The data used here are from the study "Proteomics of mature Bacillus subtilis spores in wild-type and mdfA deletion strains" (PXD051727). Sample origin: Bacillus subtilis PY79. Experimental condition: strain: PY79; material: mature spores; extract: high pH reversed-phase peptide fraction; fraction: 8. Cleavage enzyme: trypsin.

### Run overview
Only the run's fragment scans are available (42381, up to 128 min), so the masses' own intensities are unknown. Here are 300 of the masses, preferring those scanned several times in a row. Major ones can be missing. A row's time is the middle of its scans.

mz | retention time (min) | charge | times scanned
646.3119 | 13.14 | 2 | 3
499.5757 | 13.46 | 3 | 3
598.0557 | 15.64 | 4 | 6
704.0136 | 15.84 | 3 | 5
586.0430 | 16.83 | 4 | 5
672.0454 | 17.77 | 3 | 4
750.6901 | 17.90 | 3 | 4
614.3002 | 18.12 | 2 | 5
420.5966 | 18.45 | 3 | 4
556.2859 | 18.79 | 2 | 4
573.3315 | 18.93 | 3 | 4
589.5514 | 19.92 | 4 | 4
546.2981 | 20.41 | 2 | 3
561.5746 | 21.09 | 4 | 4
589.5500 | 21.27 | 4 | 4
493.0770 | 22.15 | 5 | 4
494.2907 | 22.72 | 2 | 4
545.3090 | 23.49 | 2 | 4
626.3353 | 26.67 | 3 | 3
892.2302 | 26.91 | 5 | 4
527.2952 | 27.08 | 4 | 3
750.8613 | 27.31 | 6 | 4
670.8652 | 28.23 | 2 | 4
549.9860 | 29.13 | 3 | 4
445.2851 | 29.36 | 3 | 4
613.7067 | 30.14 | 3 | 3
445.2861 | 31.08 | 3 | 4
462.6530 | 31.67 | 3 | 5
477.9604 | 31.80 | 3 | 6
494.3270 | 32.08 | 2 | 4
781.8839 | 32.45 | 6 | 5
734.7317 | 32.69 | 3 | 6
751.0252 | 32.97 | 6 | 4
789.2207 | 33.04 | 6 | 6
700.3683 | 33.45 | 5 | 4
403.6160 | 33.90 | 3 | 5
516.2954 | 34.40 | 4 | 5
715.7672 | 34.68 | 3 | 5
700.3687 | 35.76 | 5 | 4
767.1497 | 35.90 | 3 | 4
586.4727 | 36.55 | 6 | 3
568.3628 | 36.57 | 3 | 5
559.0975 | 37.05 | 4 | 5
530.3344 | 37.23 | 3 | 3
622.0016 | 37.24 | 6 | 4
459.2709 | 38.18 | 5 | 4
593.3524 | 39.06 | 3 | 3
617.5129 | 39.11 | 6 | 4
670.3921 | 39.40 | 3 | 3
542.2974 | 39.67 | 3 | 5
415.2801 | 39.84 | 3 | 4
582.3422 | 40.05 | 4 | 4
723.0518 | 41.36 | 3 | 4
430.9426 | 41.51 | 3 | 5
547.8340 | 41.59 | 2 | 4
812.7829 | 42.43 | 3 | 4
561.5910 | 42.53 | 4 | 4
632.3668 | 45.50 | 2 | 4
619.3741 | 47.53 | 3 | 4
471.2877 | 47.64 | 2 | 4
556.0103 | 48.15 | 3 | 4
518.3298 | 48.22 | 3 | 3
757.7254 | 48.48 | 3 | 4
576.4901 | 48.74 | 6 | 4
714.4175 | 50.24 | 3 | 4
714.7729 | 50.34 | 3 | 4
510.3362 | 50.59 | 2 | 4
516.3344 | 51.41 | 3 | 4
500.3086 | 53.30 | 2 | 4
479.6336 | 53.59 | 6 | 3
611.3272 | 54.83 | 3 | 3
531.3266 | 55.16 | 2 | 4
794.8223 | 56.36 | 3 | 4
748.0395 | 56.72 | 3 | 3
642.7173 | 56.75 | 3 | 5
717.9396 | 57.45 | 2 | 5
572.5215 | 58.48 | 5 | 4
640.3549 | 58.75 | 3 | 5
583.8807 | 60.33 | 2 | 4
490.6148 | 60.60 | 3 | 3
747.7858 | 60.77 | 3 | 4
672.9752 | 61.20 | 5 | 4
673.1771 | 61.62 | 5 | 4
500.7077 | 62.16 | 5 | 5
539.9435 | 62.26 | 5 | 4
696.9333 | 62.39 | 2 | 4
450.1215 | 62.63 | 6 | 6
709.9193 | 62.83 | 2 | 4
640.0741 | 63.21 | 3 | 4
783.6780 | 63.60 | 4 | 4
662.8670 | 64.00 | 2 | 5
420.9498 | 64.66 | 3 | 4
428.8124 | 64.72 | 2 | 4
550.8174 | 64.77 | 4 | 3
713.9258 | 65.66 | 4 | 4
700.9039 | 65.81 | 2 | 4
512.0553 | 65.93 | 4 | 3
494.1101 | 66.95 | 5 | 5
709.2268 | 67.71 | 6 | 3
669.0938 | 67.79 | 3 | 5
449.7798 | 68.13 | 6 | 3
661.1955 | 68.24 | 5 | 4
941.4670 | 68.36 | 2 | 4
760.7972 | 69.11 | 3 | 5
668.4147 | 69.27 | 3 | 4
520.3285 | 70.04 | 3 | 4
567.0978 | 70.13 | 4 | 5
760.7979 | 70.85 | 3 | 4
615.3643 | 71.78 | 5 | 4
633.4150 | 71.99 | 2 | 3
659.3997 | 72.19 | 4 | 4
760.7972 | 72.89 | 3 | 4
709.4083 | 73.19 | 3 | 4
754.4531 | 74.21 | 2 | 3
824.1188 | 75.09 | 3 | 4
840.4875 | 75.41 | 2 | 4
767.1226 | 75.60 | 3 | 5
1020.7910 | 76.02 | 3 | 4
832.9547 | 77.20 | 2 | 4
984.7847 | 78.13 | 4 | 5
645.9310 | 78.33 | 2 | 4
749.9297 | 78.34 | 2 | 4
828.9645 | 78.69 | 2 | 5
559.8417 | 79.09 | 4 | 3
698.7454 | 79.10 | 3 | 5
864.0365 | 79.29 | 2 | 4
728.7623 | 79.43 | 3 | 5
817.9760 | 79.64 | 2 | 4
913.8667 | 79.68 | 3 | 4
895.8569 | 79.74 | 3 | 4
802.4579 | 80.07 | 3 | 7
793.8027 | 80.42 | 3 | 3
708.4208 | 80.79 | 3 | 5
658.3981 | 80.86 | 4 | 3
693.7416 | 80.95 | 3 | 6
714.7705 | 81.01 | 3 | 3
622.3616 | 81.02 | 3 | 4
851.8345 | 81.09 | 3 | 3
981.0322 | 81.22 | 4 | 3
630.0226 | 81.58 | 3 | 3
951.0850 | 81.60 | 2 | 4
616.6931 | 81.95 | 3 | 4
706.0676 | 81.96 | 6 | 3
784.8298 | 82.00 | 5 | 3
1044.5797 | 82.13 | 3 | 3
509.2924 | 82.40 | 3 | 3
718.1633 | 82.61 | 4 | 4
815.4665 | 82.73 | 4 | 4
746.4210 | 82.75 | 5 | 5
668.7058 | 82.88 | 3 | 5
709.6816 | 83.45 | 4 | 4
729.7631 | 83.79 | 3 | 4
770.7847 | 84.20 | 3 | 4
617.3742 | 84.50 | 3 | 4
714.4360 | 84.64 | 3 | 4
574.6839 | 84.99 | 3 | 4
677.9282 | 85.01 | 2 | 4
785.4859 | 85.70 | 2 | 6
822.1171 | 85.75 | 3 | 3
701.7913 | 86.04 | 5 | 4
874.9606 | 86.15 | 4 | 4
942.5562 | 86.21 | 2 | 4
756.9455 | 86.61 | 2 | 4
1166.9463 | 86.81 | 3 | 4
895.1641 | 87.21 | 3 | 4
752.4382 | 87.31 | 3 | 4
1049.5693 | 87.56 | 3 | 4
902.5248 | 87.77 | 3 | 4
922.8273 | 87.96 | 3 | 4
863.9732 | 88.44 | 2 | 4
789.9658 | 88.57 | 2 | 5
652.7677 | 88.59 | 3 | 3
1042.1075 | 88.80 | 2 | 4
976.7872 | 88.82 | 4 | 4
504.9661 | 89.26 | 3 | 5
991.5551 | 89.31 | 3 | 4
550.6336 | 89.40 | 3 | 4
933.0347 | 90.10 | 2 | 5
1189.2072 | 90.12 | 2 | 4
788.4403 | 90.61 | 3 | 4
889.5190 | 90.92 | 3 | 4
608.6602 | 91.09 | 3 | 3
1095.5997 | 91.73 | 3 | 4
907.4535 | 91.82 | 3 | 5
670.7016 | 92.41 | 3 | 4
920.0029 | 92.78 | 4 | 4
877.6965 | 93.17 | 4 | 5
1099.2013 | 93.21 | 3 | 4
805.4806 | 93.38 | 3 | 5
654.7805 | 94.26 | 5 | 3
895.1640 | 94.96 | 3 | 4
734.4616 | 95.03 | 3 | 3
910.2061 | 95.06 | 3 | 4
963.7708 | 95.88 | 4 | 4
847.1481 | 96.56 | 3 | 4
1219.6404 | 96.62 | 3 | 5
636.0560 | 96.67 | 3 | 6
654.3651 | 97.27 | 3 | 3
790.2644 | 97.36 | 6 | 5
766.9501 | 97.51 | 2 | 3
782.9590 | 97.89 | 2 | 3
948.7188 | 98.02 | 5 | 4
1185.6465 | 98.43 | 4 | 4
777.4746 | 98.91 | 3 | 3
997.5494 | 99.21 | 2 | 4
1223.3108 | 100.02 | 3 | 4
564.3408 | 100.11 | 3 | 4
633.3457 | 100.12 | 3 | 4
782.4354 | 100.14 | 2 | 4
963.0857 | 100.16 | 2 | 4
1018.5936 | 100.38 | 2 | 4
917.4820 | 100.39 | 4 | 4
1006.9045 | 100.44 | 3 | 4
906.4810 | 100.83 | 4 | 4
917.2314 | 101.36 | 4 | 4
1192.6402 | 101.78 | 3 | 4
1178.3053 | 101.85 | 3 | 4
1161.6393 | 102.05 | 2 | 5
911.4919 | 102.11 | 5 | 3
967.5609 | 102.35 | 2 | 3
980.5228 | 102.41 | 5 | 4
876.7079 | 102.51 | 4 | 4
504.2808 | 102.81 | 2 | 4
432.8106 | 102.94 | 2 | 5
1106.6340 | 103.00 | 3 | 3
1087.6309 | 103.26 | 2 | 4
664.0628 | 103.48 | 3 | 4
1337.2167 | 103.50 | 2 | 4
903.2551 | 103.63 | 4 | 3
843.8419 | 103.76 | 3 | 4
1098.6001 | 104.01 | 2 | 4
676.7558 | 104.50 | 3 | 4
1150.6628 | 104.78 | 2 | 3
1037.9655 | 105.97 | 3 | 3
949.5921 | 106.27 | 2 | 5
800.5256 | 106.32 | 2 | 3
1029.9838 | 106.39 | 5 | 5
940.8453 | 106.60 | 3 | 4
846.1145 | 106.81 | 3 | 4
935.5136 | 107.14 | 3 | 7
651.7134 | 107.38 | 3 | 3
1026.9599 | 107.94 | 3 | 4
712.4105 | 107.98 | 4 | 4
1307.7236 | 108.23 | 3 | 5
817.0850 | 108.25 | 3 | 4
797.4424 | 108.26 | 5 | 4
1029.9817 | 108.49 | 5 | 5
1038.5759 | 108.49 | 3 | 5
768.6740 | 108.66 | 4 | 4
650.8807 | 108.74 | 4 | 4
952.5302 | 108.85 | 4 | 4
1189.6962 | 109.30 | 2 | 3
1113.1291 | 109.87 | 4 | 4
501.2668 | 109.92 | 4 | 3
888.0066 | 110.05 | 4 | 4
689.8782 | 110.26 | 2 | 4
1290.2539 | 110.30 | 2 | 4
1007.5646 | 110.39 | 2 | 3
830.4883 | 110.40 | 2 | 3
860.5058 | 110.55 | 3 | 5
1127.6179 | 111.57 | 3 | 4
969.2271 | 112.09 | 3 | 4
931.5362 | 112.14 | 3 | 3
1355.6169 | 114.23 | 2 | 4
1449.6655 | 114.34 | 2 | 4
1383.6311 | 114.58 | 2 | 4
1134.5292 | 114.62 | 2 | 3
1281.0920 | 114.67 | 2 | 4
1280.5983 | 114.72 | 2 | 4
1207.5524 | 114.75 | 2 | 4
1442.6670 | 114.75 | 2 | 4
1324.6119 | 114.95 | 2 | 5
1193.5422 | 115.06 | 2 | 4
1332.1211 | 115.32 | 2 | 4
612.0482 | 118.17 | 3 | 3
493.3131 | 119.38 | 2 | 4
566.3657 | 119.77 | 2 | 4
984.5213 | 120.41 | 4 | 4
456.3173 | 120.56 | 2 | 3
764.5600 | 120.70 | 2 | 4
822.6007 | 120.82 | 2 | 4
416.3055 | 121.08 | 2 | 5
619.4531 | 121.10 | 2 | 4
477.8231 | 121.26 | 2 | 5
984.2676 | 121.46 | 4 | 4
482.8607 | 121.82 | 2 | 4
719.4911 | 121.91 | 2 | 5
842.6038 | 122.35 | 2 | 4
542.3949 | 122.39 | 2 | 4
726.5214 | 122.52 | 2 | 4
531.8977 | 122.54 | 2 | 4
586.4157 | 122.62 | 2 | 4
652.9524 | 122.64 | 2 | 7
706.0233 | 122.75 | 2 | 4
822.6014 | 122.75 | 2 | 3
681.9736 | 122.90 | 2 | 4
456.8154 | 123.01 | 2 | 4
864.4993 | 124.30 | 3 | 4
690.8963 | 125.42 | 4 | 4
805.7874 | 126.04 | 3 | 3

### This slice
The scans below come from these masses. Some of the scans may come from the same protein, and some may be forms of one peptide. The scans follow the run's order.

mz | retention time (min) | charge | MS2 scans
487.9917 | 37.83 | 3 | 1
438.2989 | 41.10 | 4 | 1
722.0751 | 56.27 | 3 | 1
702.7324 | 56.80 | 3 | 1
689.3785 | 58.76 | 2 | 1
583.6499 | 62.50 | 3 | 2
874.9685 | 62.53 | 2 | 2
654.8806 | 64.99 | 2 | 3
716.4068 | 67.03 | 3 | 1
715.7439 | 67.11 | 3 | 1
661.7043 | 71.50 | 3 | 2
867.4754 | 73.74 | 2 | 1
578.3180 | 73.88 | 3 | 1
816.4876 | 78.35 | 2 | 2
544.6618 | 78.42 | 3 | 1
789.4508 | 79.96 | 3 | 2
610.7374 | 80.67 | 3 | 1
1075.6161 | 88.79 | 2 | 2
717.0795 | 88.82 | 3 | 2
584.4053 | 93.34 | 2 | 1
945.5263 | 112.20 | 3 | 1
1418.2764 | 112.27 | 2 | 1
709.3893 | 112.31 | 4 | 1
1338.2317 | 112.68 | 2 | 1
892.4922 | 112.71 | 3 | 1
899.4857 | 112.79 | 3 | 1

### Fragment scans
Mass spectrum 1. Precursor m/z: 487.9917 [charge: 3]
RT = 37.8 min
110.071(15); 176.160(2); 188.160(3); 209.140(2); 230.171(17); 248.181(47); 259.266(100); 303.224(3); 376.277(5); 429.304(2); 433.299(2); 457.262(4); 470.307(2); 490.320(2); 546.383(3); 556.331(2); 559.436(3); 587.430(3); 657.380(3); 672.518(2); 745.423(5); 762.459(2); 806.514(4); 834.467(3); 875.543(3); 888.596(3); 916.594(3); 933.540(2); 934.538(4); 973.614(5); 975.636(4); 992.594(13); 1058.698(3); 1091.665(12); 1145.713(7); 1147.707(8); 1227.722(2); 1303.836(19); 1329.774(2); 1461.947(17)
Matched peaks:
230.17: whole tag
376.28: y1
546.38: y3
559.44: a1
587.43: b1
672.52: a2
762.46: y5
875.54: y6
888.60: a4
916.59: b4
973.61: b5
Plausible peptides:
1) (tmt)-K(tmt)LSEGIK(tmt) (0.90)

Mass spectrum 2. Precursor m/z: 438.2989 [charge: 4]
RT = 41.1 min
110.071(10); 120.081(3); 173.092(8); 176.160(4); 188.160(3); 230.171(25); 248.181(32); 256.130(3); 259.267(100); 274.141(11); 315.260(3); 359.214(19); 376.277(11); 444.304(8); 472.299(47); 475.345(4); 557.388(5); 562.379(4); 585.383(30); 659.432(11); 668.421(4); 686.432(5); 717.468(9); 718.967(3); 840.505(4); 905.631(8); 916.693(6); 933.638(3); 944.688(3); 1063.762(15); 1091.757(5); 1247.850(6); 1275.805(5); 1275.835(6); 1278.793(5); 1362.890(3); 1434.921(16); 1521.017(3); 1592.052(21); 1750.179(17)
Matched peaks:
120.08: imm(F)
230.17: whole tag
376.28: y1
475.35: y2
562.38: y3
659.43: y4
916.69: a2
944.69: b2
1063.76: a3
1091.76: b3
1247.85: a5
1275.84: b5
1750.18: precursor
Plausible peptides:
1) (tmt)-K(tmt)K(tmt)FPSVK(tmt) (0.90)

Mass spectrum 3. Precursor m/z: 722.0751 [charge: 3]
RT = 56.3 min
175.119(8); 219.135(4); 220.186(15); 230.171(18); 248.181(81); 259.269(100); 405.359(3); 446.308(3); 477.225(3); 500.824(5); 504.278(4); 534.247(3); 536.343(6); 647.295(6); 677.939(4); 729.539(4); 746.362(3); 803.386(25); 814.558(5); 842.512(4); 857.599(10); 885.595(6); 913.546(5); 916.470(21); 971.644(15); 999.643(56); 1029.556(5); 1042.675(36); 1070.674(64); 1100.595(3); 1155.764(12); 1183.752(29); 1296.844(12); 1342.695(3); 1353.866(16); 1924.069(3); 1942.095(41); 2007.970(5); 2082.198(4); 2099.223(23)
Matched peaks:
175.12: y1
230.17: whole tag
477.23: y4
647.30: y6-CH4SO
729.54: a3
746.36: y7-CH4SO
803.39: y8-CH4SO
814.56: b4
857.60: a5
885.60: b5
916.47: y9-CH4SO
971.64: a6
999.64: b6
1029.56: y10-CH4SO
1042.68: a7
1070.67: b7
1100.60: y11-CH4SO
1155.76: a8
1183.75: b8
1296.84: b9
1342.70: y14-CH4SO
1353.87: b10
Plausible peptides:
1) (tmt)-GK(tmt)LGANAILGVSM(ox)AC(cam)AR isolated at M+1 (0.99)

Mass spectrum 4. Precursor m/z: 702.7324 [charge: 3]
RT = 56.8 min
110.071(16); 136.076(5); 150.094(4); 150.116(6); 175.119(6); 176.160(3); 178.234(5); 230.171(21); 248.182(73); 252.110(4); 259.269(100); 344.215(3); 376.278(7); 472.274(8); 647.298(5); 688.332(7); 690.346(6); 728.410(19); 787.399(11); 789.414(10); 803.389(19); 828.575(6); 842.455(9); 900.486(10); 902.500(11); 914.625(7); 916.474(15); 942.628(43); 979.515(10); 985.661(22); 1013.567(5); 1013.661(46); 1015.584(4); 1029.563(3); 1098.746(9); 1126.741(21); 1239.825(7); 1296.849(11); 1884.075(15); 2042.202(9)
Matched peaks:
175.12: y1
230.17: whole tag
647.30: y6-CH4SO
803.39: y8-CH4SO
828.58: b4
914.63: a5
916.47: y9-CH4SO
942.63: b5
985.66: a6
1013.66: b6
1029.56: y10-CH4SO
1098.75: a7
1126.74: b7
1239.83: b8
1296.85: b9
Plausible peptides:
1) (tmt)-K(tmt)LGANAILGVSM(ox)AC(cam)AR (0.70)
2) other (0.30)

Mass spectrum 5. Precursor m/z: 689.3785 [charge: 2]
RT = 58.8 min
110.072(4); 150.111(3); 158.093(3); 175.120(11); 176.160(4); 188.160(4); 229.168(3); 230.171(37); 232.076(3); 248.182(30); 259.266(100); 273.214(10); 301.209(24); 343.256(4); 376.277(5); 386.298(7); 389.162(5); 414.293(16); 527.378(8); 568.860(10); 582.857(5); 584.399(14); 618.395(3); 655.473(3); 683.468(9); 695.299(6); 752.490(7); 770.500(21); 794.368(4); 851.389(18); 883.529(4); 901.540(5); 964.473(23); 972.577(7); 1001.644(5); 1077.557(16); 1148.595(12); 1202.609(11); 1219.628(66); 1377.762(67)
Matched peaks:
158.09: y1-NH3
175.12: y1
230.17: whole tag
273.21: a1
301.21: b1
386.30: a2
389.16: y3-NH3
414.29: b2
527.38: b3
584.40: b4
655.47: a5
683.47: b5
695.30: y6
752.49: b6-H2O
770.50: b6
794.37: y7
851.39: y8
883.53: b7-H2O
901.54: b7
964.47: y9
972.58: b8
1077.56: y10
1377.76: precursor
Plausible peptides:
1) (tmt)-AILGVSMAC(cam)AR (0.99)

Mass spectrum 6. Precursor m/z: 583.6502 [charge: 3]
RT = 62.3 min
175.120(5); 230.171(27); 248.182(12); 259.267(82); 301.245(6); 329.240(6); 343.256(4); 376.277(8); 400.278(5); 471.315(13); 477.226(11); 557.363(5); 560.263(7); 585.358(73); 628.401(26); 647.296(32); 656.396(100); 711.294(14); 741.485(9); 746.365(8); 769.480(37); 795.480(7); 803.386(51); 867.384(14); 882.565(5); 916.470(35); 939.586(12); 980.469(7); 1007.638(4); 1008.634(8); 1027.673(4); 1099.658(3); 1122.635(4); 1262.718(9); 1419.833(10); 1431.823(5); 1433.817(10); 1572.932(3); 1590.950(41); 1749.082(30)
Matched peaks:
175.12: y1
230.17: whole tag
343.26: b1
400.28: b2
471.32: b3
477.23: y4
557.36: a4
560.26: y5-CH4SO
585.36: b4
628.40: a5
647.30: y6-CH4SO
656.40: b5
711.29: y6
741.49: a6
746.37: y7-CH4SO
769.48: b6
803.39: y8-CH4SO
867.38: y8
882.57: b7
916.47: y9-CH4SO
939.59: b8
980.47: y9
Plausible peptides:
1) (tmt)-LGANAILGVSM(ox)AC(cam)AR (0.99)

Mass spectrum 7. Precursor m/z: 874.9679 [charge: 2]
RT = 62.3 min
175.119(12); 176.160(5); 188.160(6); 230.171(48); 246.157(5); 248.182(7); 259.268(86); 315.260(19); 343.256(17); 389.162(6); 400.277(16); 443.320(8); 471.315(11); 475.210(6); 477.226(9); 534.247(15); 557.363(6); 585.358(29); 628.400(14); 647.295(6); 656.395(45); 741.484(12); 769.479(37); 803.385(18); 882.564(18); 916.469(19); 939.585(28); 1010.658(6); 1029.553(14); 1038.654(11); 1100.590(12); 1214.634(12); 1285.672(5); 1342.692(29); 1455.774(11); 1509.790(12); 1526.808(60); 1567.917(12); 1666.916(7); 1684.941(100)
Same neutral mass as scan 6, at another charge and at about the same time. Shared peaks include that scan's b3, b4, b5, b6, b7, b8, y1 and y4.
Matched peaks:
175.12: y1
230.17: whole tag
246.16: y2
315.26: a1
343.26: b1
389.16: y3-NH3
400.28: b2
443.32: a3
471.32: b3
477.23: y4
557.36: a4
585.36: b4
628.40: a5
647.30: y6-CH4SO
656.40: b5
741.48: a6
769.48: b6
803.39: y8-CH4SO
882.56: b7
916.47: y9-CH4SO
939.59: b8
1010.66: a9
1029.55: y10-CH4SO
1038.65: b9
1100.59: y11-CH4SO
1214.63: y12-CH4SO
1285.67: y13-CH4SO
1342.69: y14-CH4SO
Plausible peptides:
1) (tmt)-LGANAILGVSM(ox)AC(cam)AR (0.99)

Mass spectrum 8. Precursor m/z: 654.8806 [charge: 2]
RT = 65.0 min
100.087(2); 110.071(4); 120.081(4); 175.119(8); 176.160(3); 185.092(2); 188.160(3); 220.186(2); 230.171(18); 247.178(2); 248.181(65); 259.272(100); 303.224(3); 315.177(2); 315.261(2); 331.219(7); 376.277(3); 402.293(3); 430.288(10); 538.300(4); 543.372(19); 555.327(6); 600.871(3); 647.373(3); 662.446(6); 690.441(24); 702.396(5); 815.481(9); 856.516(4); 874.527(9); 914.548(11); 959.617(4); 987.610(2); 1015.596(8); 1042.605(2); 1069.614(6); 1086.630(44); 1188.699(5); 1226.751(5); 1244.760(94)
Matched peaks:
120.08: imm(F)
175.12: y1
230.17: whole tag
303.22: a1
331.22: b1
402.29: a2
430.29: b2
543.37: b3
555.33: y5-CH4SO
662.45: a4
690.44: b4
702.40: y6-CH4SO
815.48: y7-CH4SO
856.52: b6-H2O
874.53: b6
914.55: y8-CH4SO
959.62: a7
987.61: b7
Plausible peptides:
1) (tmt)-TVLFPSIM(ox)R (0.99)

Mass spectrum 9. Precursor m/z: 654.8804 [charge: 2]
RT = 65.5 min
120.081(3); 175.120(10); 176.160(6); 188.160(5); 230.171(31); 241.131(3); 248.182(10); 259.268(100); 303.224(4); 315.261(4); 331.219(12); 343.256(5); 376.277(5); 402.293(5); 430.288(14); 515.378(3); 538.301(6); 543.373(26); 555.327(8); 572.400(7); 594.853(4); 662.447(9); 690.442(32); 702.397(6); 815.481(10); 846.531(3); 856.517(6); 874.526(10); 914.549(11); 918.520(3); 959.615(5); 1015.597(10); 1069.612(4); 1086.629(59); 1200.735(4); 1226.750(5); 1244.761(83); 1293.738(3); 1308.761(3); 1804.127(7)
Same precursor as scan 8 and at about the same time. Recurring here: scan 8's b1, b2, b3, b4, b6 and y1.
Matched peaks:
120.08: imm(F)
175.12: y1
230.17: whole tag
303.22: a1
331.22: b1
402.29: a2
430.29: b2
515.38: a3
543.37: b3
555.33: y5-CH4SO
662.45: a4
690.44: b4
702.40: y6-CH4SO
815.48: y7-CH4SO
846.53: a6
856.52: b6-H2O
874.53: b6
914.55: y8-CH4SO
1308.76: precursor
Plausible peptides:
1) (tmt)-TVLFPSIM(ox)R (0.99)

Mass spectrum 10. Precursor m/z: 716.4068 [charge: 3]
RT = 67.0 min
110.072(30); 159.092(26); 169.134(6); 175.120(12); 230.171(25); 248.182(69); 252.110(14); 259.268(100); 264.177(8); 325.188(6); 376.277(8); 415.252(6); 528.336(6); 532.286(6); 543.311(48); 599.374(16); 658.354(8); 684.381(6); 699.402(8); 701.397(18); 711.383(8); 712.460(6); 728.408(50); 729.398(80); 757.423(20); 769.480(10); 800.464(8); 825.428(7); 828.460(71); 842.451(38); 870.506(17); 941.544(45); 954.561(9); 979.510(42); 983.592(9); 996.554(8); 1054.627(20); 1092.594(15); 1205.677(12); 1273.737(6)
Matched peaks:
110.07: imm(H)
175.12: y1
230.17: whole tag
528.34: b4
599.37: b5
712.46: b6
769.48: b7
954.56: b9
Plausible peptides:
1) (tmt)-AVGAAIGANPVLITVPC(cam)HR isolated at M+2 (0.50)
2) (tmt)-NMRLVWSVVQRFLNR (0.15)
3) (tmt)-AVGAAIGAN(deam)PVLITVPC(cam)HR isolated at M+1 (0.05)
4) other (0.30)

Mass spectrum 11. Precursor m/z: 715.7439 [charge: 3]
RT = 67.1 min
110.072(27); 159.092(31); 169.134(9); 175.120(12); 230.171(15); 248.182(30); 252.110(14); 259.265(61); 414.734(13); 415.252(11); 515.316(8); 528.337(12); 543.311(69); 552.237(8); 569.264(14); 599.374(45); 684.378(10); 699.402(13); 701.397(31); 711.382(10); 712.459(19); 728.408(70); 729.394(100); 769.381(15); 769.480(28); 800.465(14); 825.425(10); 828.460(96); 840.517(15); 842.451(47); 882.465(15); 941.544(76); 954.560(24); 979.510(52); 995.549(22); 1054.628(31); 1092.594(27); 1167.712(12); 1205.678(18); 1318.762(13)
Matched peaks:
110.07: imm(H)
175.12: y1
230.17: whole tag
528.34: b4
552.24: y4-NH3
569.26: y4
599.37: b5
712.46: b6
769.38: y6
769.48: b7
840.52: b8
882.47: y7
954.56: b9
995.55: y8
Plausible peptides:
1) (tmt)-AVGAAIGANPVLITVPC(cam)HR (0.99)

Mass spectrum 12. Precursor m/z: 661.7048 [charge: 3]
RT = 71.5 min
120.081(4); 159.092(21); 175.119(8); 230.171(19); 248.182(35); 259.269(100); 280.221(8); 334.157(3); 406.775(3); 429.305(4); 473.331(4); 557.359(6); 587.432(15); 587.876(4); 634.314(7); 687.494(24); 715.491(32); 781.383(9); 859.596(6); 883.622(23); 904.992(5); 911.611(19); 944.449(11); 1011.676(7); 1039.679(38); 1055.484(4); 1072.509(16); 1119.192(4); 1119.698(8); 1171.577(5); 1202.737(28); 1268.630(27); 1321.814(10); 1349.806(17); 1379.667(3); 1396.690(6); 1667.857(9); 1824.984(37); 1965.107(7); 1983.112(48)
Matched peaks:
120.08: imm(F)
159.09: imm(W)
175.12: y1
230.17: whole tag
334.16: int FW
406.78: b3++
587.43: b1
634.31: y4
687.49: a2
715.49: b2
781.38: y5
883.62: a4
911.61: b4
944.45: y6
1011.68: a5
1039.68: b5
1055.48: y7-NH3
1072.51: y7
1171.58: y8
1202.74: b6
1268.63: y9
1321.81: a7
1349.81: b7
1379.67: y10-NH3
1396.69: y10
1983.11: precursor
Plausible peptides:
1) (tmt)-K(tmt)QPVQYFWWSR (0.99)

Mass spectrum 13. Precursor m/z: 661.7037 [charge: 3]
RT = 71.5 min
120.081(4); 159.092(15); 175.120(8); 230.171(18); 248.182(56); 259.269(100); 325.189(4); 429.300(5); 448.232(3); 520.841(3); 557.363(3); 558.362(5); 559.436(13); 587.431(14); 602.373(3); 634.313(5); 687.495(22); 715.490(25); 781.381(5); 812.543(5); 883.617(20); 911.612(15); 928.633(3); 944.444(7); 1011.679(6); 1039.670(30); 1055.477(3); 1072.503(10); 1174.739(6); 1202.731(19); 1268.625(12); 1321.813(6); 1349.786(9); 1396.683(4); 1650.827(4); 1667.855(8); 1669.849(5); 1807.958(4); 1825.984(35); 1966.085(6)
Same precursor as scan 12 and at about the same time. The peaks in common include that scan's b6, y1, y4, y5, y6, y7, y9 and y10.
Matched peaks:
120.08: imm(F)
159.09: imm(W)
175.12: y1
230.17: whole tag
325.19: int QPV
448.23: y3
559.44: a1
587.43: b1
634.31: y4
687.50: a2
715.49: b2
781.38: y5
812.54: b3
883.62: a4
911.61: b4
944.44: y6
1011.68: a5
1039.67: b5
1055.48: y7-NH3
1072.50: y7
1174.74: a6
1202.73: b6
1268.63: y9
1396.68: y10
Plausible peptides:
1) (tmt)-K(tmt)QPVQYFWWSR (0.99)

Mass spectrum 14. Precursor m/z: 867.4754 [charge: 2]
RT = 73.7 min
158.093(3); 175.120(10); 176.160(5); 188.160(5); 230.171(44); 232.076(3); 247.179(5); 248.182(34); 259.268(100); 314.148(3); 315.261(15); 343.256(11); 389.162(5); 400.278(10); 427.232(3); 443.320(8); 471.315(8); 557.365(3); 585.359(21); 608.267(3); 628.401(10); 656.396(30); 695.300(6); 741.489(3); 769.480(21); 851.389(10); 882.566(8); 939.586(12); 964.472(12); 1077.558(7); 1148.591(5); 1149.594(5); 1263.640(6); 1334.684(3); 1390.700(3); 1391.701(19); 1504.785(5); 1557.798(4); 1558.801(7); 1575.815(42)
Matched peaks:
158.09: y1-NH3
175.12: y1
230.17: whole tag
232.08: int AC(cam)
314.15: int GANA
315.26: a1
343.26: b1
389.16: y3-NH3
400.28: b2
443.32: a3
471.32: b3
557.37: a4
585.36: b4
608.27: y5
628.40: a5
656.40: b5
695.30: y6
741.49: a6
769.48: b6
851.39: y8
882.57: b7
939.59: b8
964.47: y9
1077.56: y10
1148.59: y11
1149.59: y11 iso1
1390.70: y14
1391.70: y14 iso1
Plausible peptides:
1) (tmt)-LGANAILGVSMAC(cam)AR isolated at M+1 (0.99)

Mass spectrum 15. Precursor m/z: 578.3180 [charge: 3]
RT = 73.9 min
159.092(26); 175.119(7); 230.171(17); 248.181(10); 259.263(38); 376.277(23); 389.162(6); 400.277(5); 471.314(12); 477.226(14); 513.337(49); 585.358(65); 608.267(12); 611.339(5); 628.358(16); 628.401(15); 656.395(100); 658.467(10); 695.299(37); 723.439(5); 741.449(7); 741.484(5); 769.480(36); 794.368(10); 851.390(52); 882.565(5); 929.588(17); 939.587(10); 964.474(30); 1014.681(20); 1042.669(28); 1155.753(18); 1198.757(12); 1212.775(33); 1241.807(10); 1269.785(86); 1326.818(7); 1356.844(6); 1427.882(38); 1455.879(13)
Against scan 7, this peptide measures about 15.99 Da lighter. The peaks in common include scan 7's b3, b4, b5, b6, b7, b8, y1 and y4.
Matched peaks:
175.12: y1
230.17: whole tag
389.16: y3-NH3
400.28: b2
471.31: b3
477.23: y4
585.36: b4
608.27: y5
628.40: a5
656.40: b5
695.30: y6
741.48: a6
769.48: b6
794.37: y7
851.39: y8
882.57: b7
939.59: b8
964.47: y9
Plausible peptides:
1) (tmt)-LGANAILGVSMAC(cam)AR (0.99)

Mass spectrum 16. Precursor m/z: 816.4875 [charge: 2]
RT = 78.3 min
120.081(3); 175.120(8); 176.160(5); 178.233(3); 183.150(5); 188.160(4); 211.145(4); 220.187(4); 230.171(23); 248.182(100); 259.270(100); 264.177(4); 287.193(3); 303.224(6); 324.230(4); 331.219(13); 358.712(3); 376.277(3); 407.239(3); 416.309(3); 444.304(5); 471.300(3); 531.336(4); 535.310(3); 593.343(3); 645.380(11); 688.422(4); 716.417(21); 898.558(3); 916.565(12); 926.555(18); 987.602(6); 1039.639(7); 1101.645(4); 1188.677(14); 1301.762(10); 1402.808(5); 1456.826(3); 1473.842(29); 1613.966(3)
Matched peaks:
120.08: imm(F)
175.12: y1
230.17: whole tag
303.22: a1
324.23: int PII
331.22: b1
416.31: a2
444.30: b2
471.30: int PIIF
531.34: b3
593.34: y5
645.38: b4
688.42: y6-H2O
716.42: b5
898.56: y8-H2O
916.57: y8
926.56: b7
987.60: y9
1039.64: b8
1101.65: y10
1188.68: y11
1301.76: y12
Plausible peptides:
1) (tmt)-TISNAPIIFISAR (0.99)

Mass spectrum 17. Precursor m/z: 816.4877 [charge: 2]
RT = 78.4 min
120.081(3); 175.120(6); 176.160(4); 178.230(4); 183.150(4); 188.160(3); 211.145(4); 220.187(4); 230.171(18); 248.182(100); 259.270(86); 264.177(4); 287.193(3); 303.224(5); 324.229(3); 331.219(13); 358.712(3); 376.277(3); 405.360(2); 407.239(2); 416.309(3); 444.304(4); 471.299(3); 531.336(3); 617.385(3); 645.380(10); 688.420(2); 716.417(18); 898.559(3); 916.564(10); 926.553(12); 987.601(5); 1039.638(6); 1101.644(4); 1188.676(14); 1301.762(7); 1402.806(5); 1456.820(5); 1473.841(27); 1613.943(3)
The same precursor as scan 16 and at about the same time. Shared peaks include that scan's b7, b8, y1, y8, y9, y10, y11 and y12.
Matched peaks:
120.08: imm(F)
175.12: y1
230.17: whole tag
303.22: a1
324.23: int PII
331.22: b1
416.31: a2
444.30: b2
471.30: int PIIF
531.34: b3
617.39: a4
645.38: b4
688.42: y6-H2O
716.42: b5
898.56: y8-H2O
916.56: y8
926.55: b7
987.60: y9
1039.64: b8
1101.64: y10
1188.68: y11
1301.76: y12
Plausible peptides:
1) (tmt)-TISNAPIIFISAR (0.99)

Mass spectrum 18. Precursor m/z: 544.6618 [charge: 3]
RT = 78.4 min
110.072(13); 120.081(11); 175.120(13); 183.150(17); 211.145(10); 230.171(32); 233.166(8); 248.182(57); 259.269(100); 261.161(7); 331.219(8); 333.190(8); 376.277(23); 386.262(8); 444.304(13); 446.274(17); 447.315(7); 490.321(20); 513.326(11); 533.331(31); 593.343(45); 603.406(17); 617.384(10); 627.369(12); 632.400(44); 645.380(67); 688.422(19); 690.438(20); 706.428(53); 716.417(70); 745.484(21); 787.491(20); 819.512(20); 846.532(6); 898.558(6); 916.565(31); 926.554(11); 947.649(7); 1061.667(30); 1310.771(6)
The same neutral mass as scan 17, at another charge and at about the same time. Recurring here: scan 17's b1, b2, b4, b5, b7, y1 and y8.
Matched peaks:
120.08: imm(F)
175.12: y1
183.15: int PI-CO
211.15: int PI
230.17: whole tag
233.17: int IF-CO
261.16: int IF
331.22: b1
333.19: y3
444.30: b2
446.27: y4
513.33: b3-H2O
593.34: y5
617.38: a4
627.37: b4-H2O
645.38: b4
688.42: y6-H2O
706.43: y6
716.42: b5
819.51: y7
898.56: y8-H2O
916.57: y8
926.55: b7
Plausible peptides:
1) (tmt)-TISNAPIIFISAR (0.99)

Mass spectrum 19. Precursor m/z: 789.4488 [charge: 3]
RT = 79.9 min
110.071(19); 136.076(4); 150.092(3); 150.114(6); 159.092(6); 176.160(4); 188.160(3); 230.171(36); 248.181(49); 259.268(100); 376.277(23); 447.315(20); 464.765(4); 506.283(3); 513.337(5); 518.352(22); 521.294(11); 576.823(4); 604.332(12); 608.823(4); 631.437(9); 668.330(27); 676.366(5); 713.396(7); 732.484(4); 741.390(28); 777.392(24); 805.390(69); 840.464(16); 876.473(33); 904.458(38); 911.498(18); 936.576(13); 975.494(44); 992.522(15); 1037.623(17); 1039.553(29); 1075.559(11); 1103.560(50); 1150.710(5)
Matched peaks:
110.07: imm(H)
136.08: imm(Y)
230.17: whole tag
376.28: y1
447.32: y2
518.35: y3
521.29: b3
604.33: b4-CH4SO
608.82: b9++
631.44: y4
668.33: b4
732.48: y5
741.39: b5-CH4SO
777.39: a5
805.39: b5
840.46: b6-CH4SO
904.46: b6
911.50: b7-CH4SO
936.58: y7
975.49: b7
1037.62: y8
1039.55: b8-CH4SO
1075.56: a8
1103.56: b8
1150.71: y9
Plausible peptides:
1) (tmt)-YGAM(ox)HVAQIITFGTLAAK(tmt) (0.99)

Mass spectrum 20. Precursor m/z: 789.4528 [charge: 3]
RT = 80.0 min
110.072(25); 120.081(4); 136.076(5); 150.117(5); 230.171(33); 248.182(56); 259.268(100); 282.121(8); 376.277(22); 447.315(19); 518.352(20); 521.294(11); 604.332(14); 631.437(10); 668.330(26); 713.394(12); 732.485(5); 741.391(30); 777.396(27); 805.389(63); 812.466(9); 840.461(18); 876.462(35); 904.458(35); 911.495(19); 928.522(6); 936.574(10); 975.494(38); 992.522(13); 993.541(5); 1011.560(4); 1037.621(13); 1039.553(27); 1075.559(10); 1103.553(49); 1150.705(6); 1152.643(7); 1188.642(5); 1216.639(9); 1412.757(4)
The same precursor as scan 19 and at about the same time. Recurring here: scan 19's y1, y2, y3, y4, y5, y7, y8 and y9.
Matched peaks:
110.07: imm(H)
120.08: imm(F)
136.08: imm(Y)
230.17: whole tag
376.28: y1
447.32: y2
518.35: y3
521.29: b3
604.33: b4-CH4SO
631.44: y4
668.33: b4
732.49: y5
741.39: b5-CH4SO
777.40: a5
805.39: b5
840.46: b6-CH4SO
876.46: a6
904.46: b6
911.50: b7-CH4SO
936.57: y7
975.49: b7
1037.62: y8
1039.55: b8-CH4SO
1075.56: a8
1103.55: b8
1150.71: y9
1152.64: b9-CH4SO
1188.64: a9
1216.64: b9
1412.76: b11-H2O
Plausible peptides:
1) (tmt)-YGAM(ox)HVAQIITFGTLAAK(tmt) (0.90)

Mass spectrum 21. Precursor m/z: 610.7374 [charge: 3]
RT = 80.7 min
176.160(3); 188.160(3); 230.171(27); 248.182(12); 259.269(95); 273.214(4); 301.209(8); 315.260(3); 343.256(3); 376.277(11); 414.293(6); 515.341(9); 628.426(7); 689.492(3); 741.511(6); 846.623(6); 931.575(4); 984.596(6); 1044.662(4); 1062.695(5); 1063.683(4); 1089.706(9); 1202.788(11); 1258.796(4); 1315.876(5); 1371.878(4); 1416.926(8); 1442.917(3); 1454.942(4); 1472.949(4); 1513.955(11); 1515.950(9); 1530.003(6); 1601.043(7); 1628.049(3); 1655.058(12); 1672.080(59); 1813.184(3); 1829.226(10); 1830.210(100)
Matched peaks:
230.17: whole tag
273.21: a1
301.21: b1
376.28: y1
414.29: b2
515.34: b3
628.43: b4
741.51: b5
846.62: y3
984.60: b7
1089.71: y5
1202.79: y6
1315.88: y7
1416.93: y8
1454.94: b9
1530.00: y9
1830.21: precursor
Plausible peptides:
1) (tmt)-ALTILNELK(tmt)K(tmt) (0.99)

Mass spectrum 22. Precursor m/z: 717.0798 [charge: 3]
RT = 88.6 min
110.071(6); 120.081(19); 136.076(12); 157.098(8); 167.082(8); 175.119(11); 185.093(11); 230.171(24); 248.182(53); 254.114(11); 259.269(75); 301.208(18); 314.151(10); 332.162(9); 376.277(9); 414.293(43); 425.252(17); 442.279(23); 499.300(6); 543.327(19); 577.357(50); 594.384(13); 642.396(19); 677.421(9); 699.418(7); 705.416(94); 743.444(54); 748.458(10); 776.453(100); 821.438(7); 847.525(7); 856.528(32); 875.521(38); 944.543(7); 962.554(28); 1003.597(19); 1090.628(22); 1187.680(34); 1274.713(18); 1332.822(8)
Matched peaks:
120.08: imm(F)
136.08: imm(Y)
157.10: int SP-CO
167.08: int SP-H2O
175.12: y1
185.09: int SP
230.17: whole tag
301.21: b1
314.15: int PSF-H2O
332.16: int PSF
414.29: b2
425.25: y4-NH3
442.28: y4
543.33: y5
577.36: b3
642.40: y6
677.42: a4
705.42: b4
743.44: y7
748.46: a5
776.45: b5
847.53: a6
856.53: y8
875.52: b6
944.54: b7-H2O
962.55: b7
1003.60: y9
1090.63: y10
1187.68: y11
1274.71: y12
Plausible peptides:
1) (tmt)-AIYQAVSPSFLTVTPGIR (0.99)

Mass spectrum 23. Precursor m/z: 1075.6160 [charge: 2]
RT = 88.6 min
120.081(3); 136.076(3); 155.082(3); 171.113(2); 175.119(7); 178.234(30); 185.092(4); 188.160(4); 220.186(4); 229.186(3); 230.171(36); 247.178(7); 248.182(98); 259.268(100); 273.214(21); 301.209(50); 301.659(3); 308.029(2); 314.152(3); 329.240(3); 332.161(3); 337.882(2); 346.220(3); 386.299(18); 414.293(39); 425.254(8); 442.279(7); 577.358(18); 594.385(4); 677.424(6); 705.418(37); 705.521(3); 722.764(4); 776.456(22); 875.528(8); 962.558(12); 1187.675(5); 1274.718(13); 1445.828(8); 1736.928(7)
Matched peaks:
120.08: imm(F)
136.08: imm(Y)
155.08: int PG
171.11: int AV
175.12: y1
185.09: int SP
230.17: whole tag
273.21: a1
301.21: b1
314.15: int PSF-H2O
332.16: int PSF
386.30: a2
414.29: b2
425.25: y4-NH3
442.28: y4
577.36: b3
677.42: a4
705.42: b4
776.46: b5
875.53: b6
962.56: b7
1187.68: y11
1274.72: y12
Plausible peptides:
1) (tmt)-AIYQAVSPSFLTVTPGIR isolated at M+1 (0.99)

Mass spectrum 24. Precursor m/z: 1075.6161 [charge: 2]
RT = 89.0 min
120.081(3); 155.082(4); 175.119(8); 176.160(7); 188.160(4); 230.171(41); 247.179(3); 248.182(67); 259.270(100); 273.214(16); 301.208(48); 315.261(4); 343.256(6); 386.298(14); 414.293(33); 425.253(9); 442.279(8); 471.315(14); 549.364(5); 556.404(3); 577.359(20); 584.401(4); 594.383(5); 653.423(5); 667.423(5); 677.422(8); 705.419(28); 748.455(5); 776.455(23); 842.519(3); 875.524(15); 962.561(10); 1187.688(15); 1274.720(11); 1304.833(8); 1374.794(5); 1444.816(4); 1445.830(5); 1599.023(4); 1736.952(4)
Matched peaks:
120.08: imm(F)
155.08: int PG
175.12: y1
230.17: whole tag
273.21: a1
301.21: b1
386.30: a2
414.29: b2
425.25: y4-NH3
442.28: y4
549.36: a3
577.36: b3
677.42: a4
705.42: b4
748.46: a5
776.46: b5
875.52: b6
962.56: b7
1187.69: y11
1274.72: y12
1444.82: y14
1445.83: y14 iso1
Plausible peptides:
1) (tmt)-AIYQAVSPSFLTVTPGIR isolated at M+1 (0.99)

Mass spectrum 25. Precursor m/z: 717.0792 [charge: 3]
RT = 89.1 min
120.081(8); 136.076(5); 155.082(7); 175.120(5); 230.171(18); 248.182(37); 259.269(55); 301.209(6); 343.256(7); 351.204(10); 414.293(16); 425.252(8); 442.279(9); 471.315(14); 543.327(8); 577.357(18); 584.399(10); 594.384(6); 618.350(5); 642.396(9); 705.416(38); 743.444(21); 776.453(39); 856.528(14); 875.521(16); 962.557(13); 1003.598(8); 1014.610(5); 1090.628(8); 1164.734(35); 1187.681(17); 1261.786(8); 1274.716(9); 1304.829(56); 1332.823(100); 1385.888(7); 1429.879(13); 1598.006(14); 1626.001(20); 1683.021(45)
The same precursor as scan 22. The peaks in common include scan 22's y5, y6, y7, y8, y9, y10, y11 and y12.
Matched peaks:
120.08: imm(F)
136.08: imm(Y)
175.12: y1
230.17: whole tag
301.21: b1
414.29: b2
425.25: y4-NH3
442.28: y4
543.33: y5
577.36: b3
642.40: y6
705.42: b4
743.44: y7
776.45: b5
856.53: y8
875.52: b6
962.56: b7
1003.60: y9
1090.63: y10
1187.68: y11
1274.72: y12
Plausible peptides:
1) (tmt)-AIYQAVSPSFLTVTPGIR (0.99)

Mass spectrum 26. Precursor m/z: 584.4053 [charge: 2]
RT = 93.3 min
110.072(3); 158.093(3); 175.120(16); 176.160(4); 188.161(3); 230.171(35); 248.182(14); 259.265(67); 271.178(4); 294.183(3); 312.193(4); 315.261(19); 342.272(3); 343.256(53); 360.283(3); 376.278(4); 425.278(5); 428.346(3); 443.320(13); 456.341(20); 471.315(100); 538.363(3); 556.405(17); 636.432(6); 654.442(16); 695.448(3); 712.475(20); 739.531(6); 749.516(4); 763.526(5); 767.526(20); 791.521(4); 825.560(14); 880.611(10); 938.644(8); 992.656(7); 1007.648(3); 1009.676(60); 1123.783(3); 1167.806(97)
Matched peaks:
158.09: y1-NH3
175.12: y1
230.17: whole tag
271.18: y2-NH3
294.18: int LPT-H2O
312.19: int LPT
315.26: a1
343.26: b1
425.28: int LPTL
428.35: a2
456.34: b2
538.36: int PTLLL
636.43: b4-H2O
654.44: b4
695.45: y6-NH3
712.48: y6
739.53: a5
749.52: b5-H2O
767.53: b5
825.56: y7
880.61: b6
1167.81: precursor
Plausible peptides:
1) (tmt)-LLPTLLLR (0.99)

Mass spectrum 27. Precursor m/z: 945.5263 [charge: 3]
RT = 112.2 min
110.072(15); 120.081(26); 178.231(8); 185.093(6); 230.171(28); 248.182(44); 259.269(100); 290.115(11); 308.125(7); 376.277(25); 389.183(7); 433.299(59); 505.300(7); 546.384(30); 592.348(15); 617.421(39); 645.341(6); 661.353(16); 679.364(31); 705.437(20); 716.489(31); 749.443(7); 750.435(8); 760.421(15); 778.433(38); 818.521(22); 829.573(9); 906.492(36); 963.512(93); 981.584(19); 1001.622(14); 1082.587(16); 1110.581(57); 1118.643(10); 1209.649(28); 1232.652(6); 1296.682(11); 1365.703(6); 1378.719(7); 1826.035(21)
Matched peaks:
120.08: imm(F)
230.17: whole tag
376.28: y1
433.30: y2
505.30: b3
546.38: y3
617.42: y4
661.35: b5-H2O
679.36: b5
716.49: y5
750.44: a6
760.42: b6-H2O
778.43: b6
829.57: y6
906.49: b7
963.51: b8
1001.62: y8
1082.59: a9
1110.58: b9
1209.65: b10
1296.68: b11
1365.70: b12-H2O
Plausible peptides:
1) (tmt)-GFASSVQGFVSSFTTTGDIVAIGK(tmt) (0.90)

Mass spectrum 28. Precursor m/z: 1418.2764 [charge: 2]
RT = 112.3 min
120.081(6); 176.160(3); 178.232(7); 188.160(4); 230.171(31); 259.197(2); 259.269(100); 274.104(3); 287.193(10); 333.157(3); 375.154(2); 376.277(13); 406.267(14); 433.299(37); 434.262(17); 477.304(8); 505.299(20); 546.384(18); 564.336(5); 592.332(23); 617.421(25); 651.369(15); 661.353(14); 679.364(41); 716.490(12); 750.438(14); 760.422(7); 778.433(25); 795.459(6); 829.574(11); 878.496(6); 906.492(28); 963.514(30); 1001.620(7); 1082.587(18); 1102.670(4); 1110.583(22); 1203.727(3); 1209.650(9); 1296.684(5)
Matched peaks:
120.08: imm(F)
230.17: whole tag
259.20: a1
274.10: int TGD
287.19: b1
333.16: int QGF
375.15: int TTGD
376.28: y1
406.27: a2
433.30: y2
434.26: b2
477.30: a3
505.30: b3
546.38: y3
564.34: a4
592.33: b4
617.42: y4
651.37: a5
661.35: b5-H2O
679.36: b5
716.49: y5
750.44: a6
760.42: b6-H2O
778.43: b6
829.57: y6
878.50: a7
906.49: b7
963.51: b8
1001.62: y8
1082.59: a9
1102.67: y9
1110.58: b9
1203.73: y10
1209.65: b10
1296.68: b11
Plausible peptides:
1) (tmt)-GFASSVQGFVSSFTTTGDIVAIGK(tmt) isolated at M+1 (0.99)

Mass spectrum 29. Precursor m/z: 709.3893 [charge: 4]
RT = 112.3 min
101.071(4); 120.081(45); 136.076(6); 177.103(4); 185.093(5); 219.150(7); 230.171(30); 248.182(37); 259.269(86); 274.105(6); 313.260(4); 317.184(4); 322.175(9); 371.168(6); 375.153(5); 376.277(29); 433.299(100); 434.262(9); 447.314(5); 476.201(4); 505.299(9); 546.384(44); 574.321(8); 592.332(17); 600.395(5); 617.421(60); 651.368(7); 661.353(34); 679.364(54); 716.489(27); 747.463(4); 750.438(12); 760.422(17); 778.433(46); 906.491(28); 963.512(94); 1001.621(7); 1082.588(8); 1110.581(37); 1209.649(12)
The same neutral mass as scan 27, at another charge and at about the same time. The peaks in common include that scan's b9, b10, y1, y2, y3, y4, y5 and y8.
Matched peaks:
101.07: imm(Q)
120.08: imm(F)
230.17: whole tag
274.11: int TGD
375.15: int TTGD
376.28: y1
433.30: y2
434.26: b2
505.30: b3
546.38: y3
574.32: b4-H2O
592.33: b4
600.40: y4-NH3
617.42: y4
651.37: a5
661.35: b5-H2O
679.36: b5
716.49: y5
750.44: a6
760.42: b6-H2O
778.43: b6
906.49: b7
963.51: b8
1001.62: y8
1082.59: a9
1110.58: b9
1209.65: b10
Plausible peptides:
1) (tmt)-GFASSVQGFVSSFTTTGDIVAIGK(tmt) (0.99)

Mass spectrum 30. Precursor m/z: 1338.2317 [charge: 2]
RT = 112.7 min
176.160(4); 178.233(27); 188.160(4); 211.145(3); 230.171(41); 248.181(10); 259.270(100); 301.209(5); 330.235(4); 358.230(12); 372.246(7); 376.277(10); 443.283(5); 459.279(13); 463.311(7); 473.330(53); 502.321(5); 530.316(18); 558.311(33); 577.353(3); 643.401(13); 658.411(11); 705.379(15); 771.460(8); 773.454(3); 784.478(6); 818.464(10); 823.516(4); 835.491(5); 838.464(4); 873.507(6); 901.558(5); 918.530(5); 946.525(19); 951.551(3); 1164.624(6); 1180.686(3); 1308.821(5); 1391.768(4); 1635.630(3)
Matched peaks:
230.17: whole tag
301.21: b1
372.25: b2
376.28: y1
443.28: b3
463.31: y2
530.32: a4
558.31: b4
577.35: y3
705.38: b5
818.46: b6
838.46: y6
918.53: a7
946.53: b7
951.55: y7
Plausible peptides:
1) (tmt)-AAADFLQIPLYQYLGGFNSK(tmt) isolated at M+1 (0.80)
2) (tmt)-AAADFLQIPLYQ(deam)YLGGFNSK(tmt) (0.20)
The 1 Da shift has two readings: isotope or deamidation.

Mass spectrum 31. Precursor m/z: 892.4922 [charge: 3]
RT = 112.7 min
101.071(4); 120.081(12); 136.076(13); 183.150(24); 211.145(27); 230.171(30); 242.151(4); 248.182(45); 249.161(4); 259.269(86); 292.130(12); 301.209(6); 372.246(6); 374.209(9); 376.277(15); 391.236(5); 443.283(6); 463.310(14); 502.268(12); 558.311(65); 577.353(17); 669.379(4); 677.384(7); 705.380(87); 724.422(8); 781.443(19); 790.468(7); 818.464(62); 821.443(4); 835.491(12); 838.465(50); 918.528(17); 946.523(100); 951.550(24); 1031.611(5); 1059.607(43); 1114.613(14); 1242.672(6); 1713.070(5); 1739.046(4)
Matched peaks:
101.07: imm(Q)
120.08: imm(F)
136.08: imm(Y)
183.15: int IP-CO
211.15: int IP
230.17: whole tag
242.15: int LQ
292.13: int YQ
301.21: b1
372.25: b2
374.21: int PLY
376.28: y1
443.28: b3
463.31: y2
502.27: int PLYQ
558.31: b4
577.35: y3
677.38: a5
705.38: b5
724.42: y4
781.44: y5
790.47: a6
818.46: b6
821.44: y6-NH3
838.47: y6
918.53: a7
946.52: b7
951.55: y7
1031.61: a8
1059.61: b8
1114.61: y8
1242.67: y9
Plausible peptides:
1) (tmt)-AAADFLQIPLYQYLGGFNSK(tmt) isolated at M+1 (0.99)

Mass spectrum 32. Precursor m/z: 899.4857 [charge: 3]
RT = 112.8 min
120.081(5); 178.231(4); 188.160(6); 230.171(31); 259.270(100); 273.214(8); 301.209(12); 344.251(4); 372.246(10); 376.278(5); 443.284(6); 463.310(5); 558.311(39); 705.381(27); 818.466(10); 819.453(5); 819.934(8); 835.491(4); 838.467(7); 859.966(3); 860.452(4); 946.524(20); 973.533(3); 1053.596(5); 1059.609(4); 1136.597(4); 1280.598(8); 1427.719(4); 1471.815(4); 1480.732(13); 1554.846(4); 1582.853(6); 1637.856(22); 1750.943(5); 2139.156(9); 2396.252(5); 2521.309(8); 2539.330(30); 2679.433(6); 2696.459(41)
Matched peaks: nothing assigned
Plausible peptides: no reliable match

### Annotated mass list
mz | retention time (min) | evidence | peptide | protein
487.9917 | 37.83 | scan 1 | (tmt)-K(tmt)LSEGIK(tmt) | eno
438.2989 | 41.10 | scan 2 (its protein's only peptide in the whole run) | (tmt)-K(tmt)K(tmt)FPSVK(tmt) | alsR (rests on one peptide)
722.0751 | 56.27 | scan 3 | (tmt)-GK(tmt)LGANAILGVSM(ox)AC(cam)AR isolated at M+1 | eno
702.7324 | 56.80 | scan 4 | (tmt)-K(tmt)LGANAILGVSM(ox)AC(cam)AR (uncertain) | eno, if the peptide is right
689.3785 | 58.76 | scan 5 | (tmt)-AILGVSMAC(cam)AR | eno
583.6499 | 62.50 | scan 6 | (tmt)-LGANAILGVSM(ox)AC(cam)AR | eno
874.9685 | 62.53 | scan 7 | (tmt)-LGANAILGVSM(ox)AC(cam)AR | eno
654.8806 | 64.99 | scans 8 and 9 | (tmt)-TVLFPSIM(ox)R | yerA
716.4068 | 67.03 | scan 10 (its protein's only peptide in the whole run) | (tmt)-AVGAAIGANPVLITVPC(cam)HR isolated at M+2 (only a guess) | adaB, if the peptide is right (rests on one peptide)
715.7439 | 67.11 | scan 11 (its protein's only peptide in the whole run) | (tmt)-AVGAAIGANPVLITVPC(cam)HR | adaB (rests on one peptide)
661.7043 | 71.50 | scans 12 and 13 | (tmt)-K(tmt)QPVQYFWWSR | yerA
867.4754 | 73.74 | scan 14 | (tmt)-LGANAILGVSMAC(cam)AR isolated at M+1 | eno
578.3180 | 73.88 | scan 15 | (tmt)-LGANAILGVSMAC(cam)AR | eno
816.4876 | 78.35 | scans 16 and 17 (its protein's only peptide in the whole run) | (tmt)-TISNAPIIFISAR | yvcP (rests on one peptide)
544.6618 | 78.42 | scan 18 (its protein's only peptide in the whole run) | (tmt)-TISNAPIIFISAR | yvcP (rests on one peptide)
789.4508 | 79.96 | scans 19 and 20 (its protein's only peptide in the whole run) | (tmt)-YGAM(ox)HVAQIITFGTLAAK(tmt) | dnaE (rests on one peptide)
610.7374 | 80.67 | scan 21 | (tmt)-ALTILNELK(tmt)K(tmt) | yerA
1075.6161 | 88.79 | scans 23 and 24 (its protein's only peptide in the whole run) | (tmt)-AIYQAVSPSFLTVTPGIR isolated at M+1 | pyrF (rests on one peptide)
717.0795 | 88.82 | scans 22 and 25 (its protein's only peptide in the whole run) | (tmt)-AIYQAVSPSFLTVTPGIR | pyrF (rests on one peptide)
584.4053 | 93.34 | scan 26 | (tmt)-LLPTLLLR | yerA
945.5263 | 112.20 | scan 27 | (tmt)-GFASSVQGFVSSFTTTGDIVAIGK(tmt) | yerA
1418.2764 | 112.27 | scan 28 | (tmt)-GFASSVQGFVSSFTTTGDIVAIGK(tmt) isolated at M+1 | yerA
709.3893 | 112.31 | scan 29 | (tmt)-GFASSVQGFVSSFTTTGDIVAIGK(tmt) | yerA
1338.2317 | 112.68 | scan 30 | (tmt)-AAADFLQIPLYQYLGGFNSK(tmt) isolated at M+1 (uncertain) | eno
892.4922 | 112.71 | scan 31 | (tmt)-AAADFLQIPLYQYLGGFNSK(tmt) isolated at M+1 | eno
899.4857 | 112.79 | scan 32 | not assigned | -

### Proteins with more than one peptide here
- Scans 1, 3, 5, 6, 7, 14, 15, 30 and 31: 5 peptides of Enolase (eno, P37869). These scans cover residues 104-140 and 323-329 of its 430 residues. Scan 4 may belong here too.
- Scans 8, 9, 12, 13, 21, 26, 27, 28 and 29: 5 peptides of Putative adenine deaminase YerA (yerA, O34909). These scans cover residues 24-31, 127-146, 452-475 and 572-580 of its 580 residues.